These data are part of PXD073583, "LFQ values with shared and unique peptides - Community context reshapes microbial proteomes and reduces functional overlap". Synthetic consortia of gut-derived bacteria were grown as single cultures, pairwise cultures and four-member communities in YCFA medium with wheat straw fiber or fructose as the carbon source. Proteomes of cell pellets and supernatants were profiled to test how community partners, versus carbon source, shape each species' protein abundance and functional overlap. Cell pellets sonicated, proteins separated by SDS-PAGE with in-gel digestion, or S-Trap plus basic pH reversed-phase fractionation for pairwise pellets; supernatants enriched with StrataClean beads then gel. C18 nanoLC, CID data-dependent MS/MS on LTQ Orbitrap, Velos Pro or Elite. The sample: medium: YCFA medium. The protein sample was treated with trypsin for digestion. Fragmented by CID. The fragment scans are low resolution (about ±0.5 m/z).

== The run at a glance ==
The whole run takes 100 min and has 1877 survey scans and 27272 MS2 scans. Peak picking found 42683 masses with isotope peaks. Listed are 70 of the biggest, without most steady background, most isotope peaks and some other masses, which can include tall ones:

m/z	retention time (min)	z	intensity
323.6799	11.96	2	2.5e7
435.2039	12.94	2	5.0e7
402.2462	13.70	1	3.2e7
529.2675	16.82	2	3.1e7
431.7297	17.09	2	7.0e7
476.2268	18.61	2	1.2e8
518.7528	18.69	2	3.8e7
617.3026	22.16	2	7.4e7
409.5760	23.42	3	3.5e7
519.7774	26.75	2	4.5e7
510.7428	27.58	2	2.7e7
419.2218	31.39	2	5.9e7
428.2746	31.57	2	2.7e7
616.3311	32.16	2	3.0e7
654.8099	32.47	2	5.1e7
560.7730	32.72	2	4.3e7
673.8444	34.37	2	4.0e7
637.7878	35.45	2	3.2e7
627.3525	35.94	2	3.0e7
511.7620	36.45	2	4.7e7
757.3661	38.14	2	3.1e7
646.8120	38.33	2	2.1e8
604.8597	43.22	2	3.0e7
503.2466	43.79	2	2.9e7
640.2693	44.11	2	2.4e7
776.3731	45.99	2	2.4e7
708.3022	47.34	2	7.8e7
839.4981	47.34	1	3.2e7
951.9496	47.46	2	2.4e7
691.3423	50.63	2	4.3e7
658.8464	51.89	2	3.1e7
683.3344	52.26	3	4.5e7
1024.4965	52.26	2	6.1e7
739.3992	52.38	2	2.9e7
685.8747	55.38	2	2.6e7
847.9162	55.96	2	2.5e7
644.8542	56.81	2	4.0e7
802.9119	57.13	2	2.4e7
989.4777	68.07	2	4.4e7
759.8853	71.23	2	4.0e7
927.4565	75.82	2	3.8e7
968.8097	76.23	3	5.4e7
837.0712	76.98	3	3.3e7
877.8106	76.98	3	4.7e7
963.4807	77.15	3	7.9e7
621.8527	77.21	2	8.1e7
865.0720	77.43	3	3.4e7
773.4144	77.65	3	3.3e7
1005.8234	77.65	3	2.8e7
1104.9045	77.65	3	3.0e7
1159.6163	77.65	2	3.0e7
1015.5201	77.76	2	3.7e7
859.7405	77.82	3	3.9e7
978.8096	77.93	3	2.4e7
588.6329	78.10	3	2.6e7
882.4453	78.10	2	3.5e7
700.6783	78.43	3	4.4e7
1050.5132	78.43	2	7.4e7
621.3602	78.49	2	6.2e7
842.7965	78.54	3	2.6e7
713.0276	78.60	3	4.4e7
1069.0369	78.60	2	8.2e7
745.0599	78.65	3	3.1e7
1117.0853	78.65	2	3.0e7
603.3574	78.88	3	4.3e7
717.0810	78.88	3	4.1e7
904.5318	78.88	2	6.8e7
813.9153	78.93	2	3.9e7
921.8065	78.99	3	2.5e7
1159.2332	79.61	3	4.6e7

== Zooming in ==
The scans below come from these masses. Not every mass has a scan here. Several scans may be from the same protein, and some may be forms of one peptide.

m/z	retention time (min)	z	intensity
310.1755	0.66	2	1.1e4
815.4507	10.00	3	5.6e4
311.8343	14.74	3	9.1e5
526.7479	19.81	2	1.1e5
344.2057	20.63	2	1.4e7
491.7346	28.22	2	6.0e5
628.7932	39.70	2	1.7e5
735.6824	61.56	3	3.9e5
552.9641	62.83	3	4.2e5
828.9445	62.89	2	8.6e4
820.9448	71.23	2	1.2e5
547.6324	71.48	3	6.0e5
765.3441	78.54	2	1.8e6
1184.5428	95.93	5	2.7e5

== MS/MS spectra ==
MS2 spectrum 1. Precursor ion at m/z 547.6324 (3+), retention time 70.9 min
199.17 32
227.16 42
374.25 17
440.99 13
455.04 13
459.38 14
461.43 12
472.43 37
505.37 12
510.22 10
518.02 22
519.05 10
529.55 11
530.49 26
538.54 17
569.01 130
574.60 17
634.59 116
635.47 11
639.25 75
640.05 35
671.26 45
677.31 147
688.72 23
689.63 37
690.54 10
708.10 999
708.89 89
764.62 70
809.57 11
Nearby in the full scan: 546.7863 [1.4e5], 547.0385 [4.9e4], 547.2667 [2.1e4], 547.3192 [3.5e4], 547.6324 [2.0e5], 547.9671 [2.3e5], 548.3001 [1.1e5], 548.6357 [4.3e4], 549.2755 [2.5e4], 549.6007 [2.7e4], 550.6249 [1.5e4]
Annotated peaks: y10(2+) (569.01) | y11(2+) +M (634.59) | y12(2+) +F (708.10) | y12(3+) (472.43) | y13(2+) +L (764.62) | b2 +IL (227.16) | b12(2+) (677.31) | a2 (199.17)
Call: ILFMGIEHPDISLR
Conf.: good

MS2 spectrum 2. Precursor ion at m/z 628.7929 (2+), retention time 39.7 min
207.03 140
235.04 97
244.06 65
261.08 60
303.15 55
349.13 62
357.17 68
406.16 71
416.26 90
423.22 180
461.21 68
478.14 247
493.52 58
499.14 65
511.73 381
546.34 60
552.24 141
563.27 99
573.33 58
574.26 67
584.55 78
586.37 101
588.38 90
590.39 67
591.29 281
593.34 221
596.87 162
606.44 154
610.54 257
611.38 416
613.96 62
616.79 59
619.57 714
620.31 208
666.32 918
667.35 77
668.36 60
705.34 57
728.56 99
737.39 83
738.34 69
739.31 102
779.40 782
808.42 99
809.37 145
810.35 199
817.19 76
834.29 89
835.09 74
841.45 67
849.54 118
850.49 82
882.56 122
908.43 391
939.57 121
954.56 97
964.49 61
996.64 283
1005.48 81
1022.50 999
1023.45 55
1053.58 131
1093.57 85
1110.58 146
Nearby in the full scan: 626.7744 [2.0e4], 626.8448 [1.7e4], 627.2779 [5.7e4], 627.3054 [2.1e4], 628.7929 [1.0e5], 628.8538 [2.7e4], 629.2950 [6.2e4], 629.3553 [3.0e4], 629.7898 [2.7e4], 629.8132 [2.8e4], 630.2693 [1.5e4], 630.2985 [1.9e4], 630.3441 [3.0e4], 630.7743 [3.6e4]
Annotated peaks: y3 +FEK (423.22) | y4 +E (552.24) | y5 +N (666.32) | y6 +I (779.40) | y7 +E (908.43) | y8 +N (1022.50) | y8(2+) (511.73) | y9(2+) +Y (593.34) | b2 +AY (235.04) | b3 +N (349.13) | b4 +E (478.14) | b5 +I (591.29) | b6 +N (705.34) | b7 +E (834.29) | b9 +FE (1110.58) | y3-NH3 (406.16) | y8-NH3 (1005.48) | b4-NH3 (461.21) | b5-H2O (573.33) | b5-NH3 (574.26) | b8-NH3 (964.49) | a2 (207.03) | a5 (563.27) | prec-H2O(2+) (619.57) | y5 isotope (667.35) | y8 isotope (1023.45)
Call: AYNEINEFEK
Conf.: firm

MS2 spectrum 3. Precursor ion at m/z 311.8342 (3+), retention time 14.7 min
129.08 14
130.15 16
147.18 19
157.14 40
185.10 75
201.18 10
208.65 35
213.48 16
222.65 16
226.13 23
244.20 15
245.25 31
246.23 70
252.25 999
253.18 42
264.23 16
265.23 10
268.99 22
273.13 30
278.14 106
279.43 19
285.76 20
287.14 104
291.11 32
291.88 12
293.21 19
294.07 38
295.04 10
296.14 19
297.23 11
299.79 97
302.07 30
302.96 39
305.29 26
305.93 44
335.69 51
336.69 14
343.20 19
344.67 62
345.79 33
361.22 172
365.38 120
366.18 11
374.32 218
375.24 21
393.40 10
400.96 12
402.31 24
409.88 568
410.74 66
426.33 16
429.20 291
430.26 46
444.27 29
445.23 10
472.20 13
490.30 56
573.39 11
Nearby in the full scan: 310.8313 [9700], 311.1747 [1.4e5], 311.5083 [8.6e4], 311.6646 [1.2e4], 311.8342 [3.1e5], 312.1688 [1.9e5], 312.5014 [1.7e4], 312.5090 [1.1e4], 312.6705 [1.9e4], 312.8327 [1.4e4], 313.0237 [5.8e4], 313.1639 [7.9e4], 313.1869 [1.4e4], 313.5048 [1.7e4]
Annotated peaks: y3 +TLK (361.22) | y4 +E (490.30) | y6(2+) +EK (374.32) | b4 (444.27) | b5(2+) +E (287.14) | y6-H2O(2+) (365.38) | b5-H2O(2+) (278.14) | b4 isotope (445.23)
Call: EGEKETLK
Conf.: fair
Lower-ranked matches: TENVETLK, speculative

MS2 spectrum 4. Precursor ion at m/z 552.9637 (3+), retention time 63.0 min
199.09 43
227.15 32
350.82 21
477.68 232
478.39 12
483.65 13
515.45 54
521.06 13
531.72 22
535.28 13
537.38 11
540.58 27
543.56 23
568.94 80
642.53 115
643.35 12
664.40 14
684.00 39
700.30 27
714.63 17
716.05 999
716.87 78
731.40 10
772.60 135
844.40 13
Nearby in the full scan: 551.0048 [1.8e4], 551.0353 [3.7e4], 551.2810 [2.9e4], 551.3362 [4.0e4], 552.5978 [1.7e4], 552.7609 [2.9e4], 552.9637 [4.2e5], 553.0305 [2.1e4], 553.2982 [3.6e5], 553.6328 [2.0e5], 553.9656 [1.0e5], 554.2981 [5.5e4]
Compared with scan 1, this peptide measures about 15.99 Da heavier. Recurring here: scan 1's b2 and y10(2+). Shifted by that mass, divided by the ion's charge: that scan's y11(2+) to 642.53, y12(2+) to 716.05, y12(3+) to 477.68, y13(2+) to 772.60.
Annotated peaks: y6 (700.30) | y6(2+) (350.82) | y9(2+) +IEH (540.58) | y10(2+) +G (568.94) | y11(2+) +M(ox) (642.53) | y12(2+) +F (716.05) | y12(3+) (477.68) | y13(2+) +L (772.60) | y13(3+) (515.45) | b2 +IL (227.15) | a2 (199.09)
Call: ILFM(ox)GIEHPDISLR
Conf.: firm

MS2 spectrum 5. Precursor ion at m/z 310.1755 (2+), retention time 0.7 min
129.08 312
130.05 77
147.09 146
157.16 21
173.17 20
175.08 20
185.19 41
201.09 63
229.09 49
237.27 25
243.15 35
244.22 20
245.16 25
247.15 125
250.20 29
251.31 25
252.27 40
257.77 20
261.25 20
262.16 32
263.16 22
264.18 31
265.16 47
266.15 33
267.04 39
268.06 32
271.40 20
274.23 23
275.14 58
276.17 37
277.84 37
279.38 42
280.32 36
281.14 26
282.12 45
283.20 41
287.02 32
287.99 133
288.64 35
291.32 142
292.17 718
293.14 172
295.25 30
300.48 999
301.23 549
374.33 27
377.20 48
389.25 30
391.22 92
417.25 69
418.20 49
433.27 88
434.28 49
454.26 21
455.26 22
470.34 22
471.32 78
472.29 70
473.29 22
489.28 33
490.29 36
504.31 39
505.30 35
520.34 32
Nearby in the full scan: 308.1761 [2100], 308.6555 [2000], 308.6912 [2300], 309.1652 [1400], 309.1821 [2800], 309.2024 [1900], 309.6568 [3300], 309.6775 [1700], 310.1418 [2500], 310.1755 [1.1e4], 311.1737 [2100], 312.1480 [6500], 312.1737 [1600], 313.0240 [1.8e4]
Annotated peaks: nothing assigned
Call: no confident match

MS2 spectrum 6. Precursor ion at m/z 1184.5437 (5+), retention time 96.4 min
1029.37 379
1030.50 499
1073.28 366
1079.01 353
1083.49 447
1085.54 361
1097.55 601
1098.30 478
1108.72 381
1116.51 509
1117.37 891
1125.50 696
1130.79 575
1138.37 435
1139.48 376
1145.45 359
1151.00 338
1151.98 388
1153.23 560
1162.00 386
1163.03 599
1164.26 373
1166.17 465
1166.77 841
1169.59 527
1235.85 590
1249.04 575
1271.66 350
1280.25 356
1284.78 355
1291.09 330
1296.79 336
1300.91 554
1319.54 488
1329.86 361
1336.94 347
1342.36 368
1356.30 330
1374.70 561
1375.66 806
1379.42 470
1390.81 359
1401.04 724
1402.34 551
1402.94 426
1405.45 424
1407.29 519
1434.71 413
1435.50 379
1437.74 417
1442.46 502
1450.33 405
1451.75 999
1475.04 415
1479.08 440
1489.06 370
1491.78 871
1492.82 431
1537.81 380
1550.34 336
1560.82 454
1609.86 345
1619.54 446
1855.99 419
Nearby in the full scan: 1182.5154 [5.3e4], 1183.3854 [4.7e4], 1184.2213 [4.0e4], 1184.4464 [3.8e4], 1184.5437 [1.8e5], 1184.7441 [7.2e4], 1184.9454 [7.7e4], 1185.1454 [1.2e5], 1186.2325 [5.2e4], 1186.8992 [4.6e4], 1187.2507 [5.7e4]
Annotated peaks: nothing assigned
Call: no peptide assigned

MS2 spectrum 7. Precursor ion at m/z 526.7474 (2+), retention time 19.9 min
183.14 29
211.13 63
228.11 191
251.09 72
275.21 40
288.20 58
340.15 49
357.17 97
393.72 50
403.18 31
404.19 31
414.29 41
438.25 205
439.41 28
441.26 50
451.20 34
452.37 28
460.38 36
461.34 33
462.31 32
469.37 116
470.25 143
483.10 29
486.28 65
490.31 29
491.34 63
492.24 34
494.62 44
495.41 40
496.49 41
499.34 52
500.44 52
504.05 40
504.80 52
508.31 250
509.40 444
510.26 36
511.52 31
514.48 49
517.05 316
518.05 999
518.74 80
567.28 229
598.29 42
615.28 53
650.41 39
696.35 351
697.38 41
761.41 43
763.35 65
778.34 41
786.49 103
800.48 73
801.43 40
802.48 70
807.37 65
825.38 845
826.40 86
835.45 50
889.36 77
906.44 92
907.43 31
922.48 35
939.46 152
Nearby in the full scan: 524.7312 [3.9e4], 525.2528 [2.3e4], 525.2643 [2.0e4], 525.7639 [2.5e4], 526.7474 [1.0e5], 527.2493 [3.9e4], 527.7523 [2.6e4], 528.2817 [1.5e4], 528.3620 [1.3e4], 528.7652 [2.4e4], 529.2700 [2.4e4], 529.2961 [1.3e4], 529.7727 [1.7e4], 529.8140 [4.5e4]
Annotated peaks: y2 +QK (275.21) | y3 +Y (438.25) | y4 +E (567.28) | y5 +E (696.35) | y6 +E (825.38) | y7 +N (939.46) | y7(2+) (470.25) | b2 +LN (228.11) | b3 +E (357.17) | b4 +E (486.28) | b5 +E (615.28) | b6 +Y (778.34) | b7 +Q (906.44) | y6-H2O (807.37) | y7-NH3 (922.48) | b2-NH3 (211.13) | b3-NH3 (340.15) | b5-NH3 (598.29) | b6-NH3 (761.41) | b7-NH3 (889.36) | prec-H2O(2+) (518.05) | y3 isotope (439.41) | y5 isotope (697.38) | y6 isotope (826.40) | b7 isotope (907.43)
Call: LNEEEYQK
Conf.: firm

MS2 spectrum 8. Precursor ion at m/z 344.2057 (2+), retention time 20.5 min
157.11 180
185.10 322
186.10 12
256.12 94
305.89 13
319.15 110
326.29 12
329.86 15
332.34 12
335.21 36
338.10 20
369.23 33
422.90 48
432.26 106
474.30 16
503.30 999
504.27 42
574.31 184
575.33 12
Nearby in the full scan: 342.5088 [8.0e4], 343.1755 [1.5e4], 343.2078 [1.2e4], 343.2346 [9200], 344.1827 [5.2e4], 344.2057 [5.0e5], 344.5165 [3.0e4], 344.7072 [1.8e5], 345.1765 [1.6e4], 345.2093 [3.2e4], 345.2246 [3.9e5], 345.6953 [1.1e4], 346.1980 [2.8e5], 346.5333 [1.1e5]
Annotated peaks: y4 (432.26) | y5 +A (503.30) | y6 +A (574.31) | b2 +LA (185.10) | b3 +A (256.12) | a2 (157.11) | prec-H2O(2+) (335.21) | y5 isotope (504.27) | y6 isotope (575.33)
Call: LAAEGVK
Conf.: speculative
Lower-ranked matches: LALAGDK, speculative

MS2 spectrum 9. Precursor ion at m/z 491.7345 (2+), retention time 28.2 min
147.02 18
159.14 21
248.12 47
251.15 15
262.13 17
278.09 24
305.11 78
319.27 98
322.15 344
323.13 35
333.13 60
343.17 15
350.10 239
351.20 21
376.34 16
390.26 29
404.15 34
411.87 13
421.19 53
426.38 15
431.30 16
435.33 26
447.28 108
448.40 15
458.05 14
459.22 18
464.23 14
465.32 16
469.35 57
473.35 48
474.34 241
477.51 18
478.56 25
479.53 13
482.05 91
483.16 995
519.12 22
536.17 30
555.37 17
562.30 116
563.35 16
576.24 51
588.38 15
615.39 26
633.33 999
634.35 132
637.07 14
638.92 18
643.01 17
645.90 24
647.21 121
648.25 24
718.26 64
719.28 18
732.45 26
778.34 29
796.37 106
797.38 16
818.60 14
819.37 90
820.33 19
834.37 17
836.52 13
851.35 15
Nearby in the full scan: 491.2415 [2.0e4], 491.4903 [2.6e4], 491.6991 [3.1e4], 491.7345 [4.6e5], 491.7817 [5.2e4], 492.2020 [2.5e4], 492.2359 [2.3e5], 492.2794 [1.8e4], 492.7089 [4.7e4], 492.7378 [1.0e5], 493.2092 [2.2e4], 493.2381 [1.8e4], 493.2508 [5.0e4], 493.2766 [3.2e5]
Annotated peaks: y2 +TK (248.12) | y3 +A (319.27) | y4 +A (390.26) | y5 +G (447.28) | y6 +N(deam) (562.30) | y7 +A (633.33) | y8 +Y (796.37) | b2 +WY (350.10) | b3 +A (421.19) | b4 +N(deam) (536.17) | y7-H2O (615.39) | y8-H2O (778.34) | b2-NH3 (333.13) | b3-NH3 (404.15) | b4-NH3 (519.12) | b5-NH3 (576.24) | b6-NH3 (647.21) | b7-NH3 (718.26) | b8-NH3 (819.37) | a2 (322.15) | prec-H2O(2+) (483.16) | b2 isotope (351.20) | y5 isotope (448.40) | y6 isotope (563.35) | y7 isotope (634.35) | b6-NH3 isotope (648.25) | b7-NH3 isotope (719.28) | y8 isotope (797.38) | b8-NH3 isotope (820.33)
Call: WYAN(deam)GAATK
Conf.: firm

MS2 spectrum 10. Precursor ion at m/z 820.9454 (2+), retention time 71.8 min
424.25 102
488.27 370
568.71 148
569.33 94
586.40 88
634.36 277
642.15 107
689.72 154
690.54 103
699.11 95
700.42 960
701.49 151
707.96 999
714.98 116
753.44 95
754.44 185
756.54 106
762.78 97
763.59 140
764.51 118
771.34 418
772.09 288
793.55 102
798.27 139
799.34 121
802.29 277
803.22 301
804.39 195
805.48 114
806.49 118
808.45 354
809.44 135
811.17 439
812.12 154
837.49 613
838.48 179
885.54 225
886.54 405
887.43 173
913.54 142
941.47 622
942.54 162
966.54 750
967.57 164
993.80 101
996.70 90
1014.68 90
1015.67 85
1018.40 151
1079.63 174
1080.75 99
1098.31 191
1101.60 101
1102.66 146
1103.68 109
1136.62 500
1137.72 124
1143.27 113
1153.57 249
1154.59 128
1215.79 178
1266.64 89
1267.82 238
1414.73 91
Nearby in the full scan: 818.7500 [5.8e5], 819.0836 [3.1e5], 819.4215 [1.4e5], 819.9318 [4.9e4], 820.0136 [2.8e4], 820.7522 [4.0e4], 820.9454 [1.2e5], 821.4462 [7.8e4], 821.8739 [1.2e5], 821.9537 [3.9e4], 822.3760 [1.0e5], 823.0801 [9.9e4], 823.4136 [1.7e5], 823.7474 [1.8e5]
Annotated peaks: y4 (488.27) | y6 +PD (700.42) | y7 +H (837.49) | y8 +E (966.54) | y9 +I (1079.63) | y10 +G (1136.62) | y12 +FM (1414.73) | y12(2+) (707.96) | b8 (941.47) | b10 +PD (1153.57) | b11 +I (1266.64) | a8 (913.54) | y6 isotope (701.49) | y7 isotope (838.48) | b8 isotope (942.54) | y8 isotope (967.57) | y9 isotope (1080.75) | y10 isotope (1137.72) | b10 isotope (1154.59)
Call: ILFMGIEHPDISLR
Conf.: firm

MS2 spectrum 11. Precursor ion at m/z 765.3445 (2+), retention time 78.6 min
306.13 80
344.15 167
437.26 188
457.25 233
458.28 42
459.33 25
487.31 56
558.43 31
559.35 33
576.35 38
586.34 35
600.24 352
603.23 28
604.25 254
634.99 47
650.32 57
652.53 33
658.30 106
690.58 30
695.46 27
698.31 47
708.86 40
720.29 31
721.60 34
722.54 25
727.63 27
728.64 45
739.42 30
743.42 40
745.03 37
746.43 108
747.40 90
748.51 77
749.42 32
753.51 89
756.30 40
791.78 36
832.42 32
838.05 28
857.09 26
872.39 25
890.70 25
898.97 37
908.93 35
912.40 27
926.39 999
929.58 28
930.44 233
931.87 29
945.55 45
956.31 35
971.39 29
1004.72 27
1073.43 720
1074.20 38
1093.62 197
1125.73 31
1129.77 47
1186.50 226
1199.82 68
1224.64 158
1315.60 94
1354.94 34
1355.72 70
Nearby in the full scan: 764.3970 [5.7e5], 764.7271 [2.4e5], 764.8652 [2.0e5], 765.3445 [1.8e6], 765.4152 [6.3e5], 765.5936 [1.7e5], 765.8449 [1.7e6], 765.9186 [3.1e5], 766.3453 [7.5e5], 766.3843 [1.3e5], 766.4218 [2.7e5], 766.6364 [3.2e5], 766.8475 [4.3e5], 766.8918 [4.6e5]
Annotated peaks: y2 +MR (306.13) | y3 +M (437.26) | y4 +Y (600.24) | y6 +YY (926.39) | y7 +F (1073.43) | y8 +L (1186.50) | y9 +E (1315.60) | y9(2+) (658.30) | b3 +DVE (344.15) | b4 +L (457.25) | b5 +F (604.25) | b7 +YY (930.44) | b8 +Y (1093.62) | b9 +M (1224.64) | b10 +M (1355.72) | b5-H2O (586.34) | b7-H2O (912.40) | a5 (576.35) | a6 (739.42) | prec-H2O(2+) (756.30) | b4 isotope (458.28)
Call: DVELFYYYMMR
Conf.: firm

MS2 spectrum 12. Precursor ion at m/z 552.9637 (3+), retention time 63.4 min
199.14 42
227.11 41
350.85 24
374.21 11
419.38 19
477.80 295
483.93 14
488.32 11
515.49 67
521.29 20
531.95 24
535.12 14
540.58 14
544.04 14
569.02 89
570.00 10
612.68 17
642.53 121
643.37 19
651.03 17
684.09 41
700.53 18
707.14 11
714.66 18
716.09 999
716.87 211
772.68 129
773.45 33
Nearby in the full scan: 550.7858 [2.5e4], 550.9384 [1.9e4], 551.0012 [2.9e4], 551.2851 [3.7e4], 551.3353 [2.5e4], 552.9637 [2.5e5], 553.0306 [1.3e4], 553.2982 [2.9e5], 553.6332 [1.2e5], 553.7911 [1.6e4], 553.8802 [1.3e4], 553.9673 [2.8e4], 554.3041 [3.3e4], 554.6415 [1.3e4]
Same precursor as scan 4 and at about the same time. Shared peaks include scan 4's b2, y6(2+), y10(2+), y11(2+), y12(2+), y12(3+), y13(2+) and y13(3+).
Annotated peaks: y6(2+) (350.85) | y10(2+) (569.02) | y11(2+) +M(ox) (642.53) | y12(2+) +F (716.09) | y12(3+) (477.80) | y13(2+) +L (772.68) | y13(3+) (515.49) | b2 +IL (227.11) | a2 (199.14)
Call: ILFM(ox)GIEHPDISLR
Conf.: firm

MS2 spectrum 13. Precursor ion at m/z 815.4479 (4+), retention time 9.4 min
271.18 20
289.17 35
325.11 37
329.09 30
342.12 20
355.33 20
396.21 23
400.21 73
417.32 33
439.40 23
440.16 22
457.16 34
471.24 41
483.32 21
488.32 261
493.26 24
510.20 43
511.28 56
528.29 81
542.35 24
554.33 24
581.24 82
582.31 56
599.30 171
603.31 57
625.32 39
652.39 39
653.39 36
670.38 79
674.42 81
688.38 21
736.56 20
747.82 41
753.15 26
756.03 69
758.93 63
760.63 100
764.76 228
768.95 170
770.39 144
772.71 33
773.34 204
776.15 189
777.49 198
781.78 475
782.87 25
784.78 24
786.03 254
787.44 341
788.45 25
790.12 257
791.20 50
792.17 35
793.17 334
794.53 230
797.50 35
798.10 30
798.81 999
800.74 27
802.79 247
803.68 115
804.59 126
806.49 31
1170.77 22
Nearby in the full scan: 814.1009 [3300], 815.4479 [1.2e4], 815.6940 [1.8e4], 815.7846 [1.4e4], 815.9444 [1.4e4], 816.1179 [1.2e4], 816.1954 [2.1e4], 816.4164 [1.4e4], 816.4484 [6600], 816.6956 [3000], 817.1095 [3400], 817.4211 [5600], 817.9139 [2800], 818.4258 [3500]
Annotated peaks: y6 (736.56) | y7 +G (793.17) | y16(2+) (802.79) | b4 (355.33) | b6 +AG (483.32) | b9 +IGK (781.78) | b9 isotope (782.87)
Call: VIAAAGIGKMISDSLNLGGALQQSIGGVETLFK
Conf.: speculative

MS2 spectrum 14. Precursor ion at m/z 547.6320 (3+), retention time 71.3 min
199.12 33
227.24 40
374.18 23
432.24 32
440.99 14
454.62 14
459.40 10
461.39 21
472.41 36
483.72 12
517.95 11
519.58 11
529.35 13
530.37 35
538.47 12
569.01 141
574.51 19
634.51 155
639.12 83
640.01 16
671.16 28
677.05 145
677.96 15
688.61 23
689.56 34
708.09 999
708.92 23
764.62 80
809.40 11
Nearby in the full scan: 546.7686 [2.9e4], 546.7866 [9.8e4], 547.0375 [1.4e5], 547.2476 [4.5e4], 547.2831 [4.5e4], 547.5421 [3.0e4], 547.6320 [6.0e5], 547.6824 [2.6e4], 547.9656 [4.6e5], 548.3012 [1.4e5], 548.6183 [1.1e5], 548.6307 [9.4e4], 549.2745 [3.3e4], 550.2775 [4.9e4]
Same precursor as scan 1 and at about the same time. Recurring here: that scan's b2, b12(2+), y10(2+), y11(2+), y12(2+), y12(3+) and y13(2+).
Annotated peaks: y10(2+) (569.01) | y11(2+) +M (634.51) | y12(2+) +F (708.09) | y12(3+) (472.41) | y13(2+) +L (764.62) | b2 +IL (227.24) | b3 +F (374.18) | b12(2+) (677.05) | a2 (199.12)
Call: ILFMGIEHPDISLR
Conf.: firm

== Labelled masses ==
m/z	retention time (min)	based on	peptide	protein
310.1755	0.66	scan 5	unknown	-
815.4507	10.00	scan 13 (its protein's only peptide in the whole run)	VIAAAGIGKMISDSLNLGGALQQSIGGVETLFK (only a guess)	Phage tail protein (A0A3E2U1W5), if the peptide is right (rests on one peptide)
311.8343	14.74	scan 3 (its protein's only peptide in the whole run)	EGEKETLK (uncertain)	Polysaccharide pyruvyl transferase (A0A1M6R9V3), if the peptide is right (rests on one peptide)
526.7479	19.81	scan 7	LNEEEYQK	Polyphosphate:AMP phosphotransferase (A0A1M5YZZ8)
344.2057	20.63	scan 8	LAAEGVK (only a guess)	-
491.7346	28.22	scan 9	WYAN(deam)GAATK	Condensation domain-containing protein (A0A1M5ZDZ8)
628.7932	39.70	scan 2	AYNEINEFEK	Polyphosphate:AMP phosphotransferase (A0A1M5YZZ8)
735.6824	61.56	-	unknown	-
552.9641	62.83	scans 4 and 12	ILFM(ox)GIEHPDISLR	Condensation domain-containing protein (A0A1M5ZDZ8)
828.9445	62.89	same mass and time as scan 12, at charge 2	ILFM(ox)GIEHPDISLR	Condensation domain-containing protein (A0A1M5ZDZ8)
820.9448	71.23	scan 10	ILFMGIEHPDISLR	Condensation domain-containing protein (A0A1M5ZDZ8)
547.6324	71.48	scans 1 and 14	ILFMGIEHPDISLR	Condensation domain-containing protein (A0A1M5ZDZ8)
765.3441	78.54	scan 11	DVELFYYYMMR	Condensation domain-containing protein (A0A1M5ZDZ8)
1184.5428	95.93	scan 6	unknown	-

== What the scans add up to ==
- Scans 1, 4, 9, 10, 11, 12 and 14: 3 peptides of Condensation domain-containing protein (SAMN02745229_02180, A0A1M5ZDZ8, Butyrivibrio fibrisolvens). These scans cover residues 394-402 and 431-455 of its 461 residues.
- Scans 2 and 7: 2 peptides of Polyphosphate:AMP phosphotransferase (SAMN02745229_01862, A0A1M5YZZ8, Butyrivibrio fibrisolvens). These scans cover residues 121-128 and 384-393 of its 490 residues.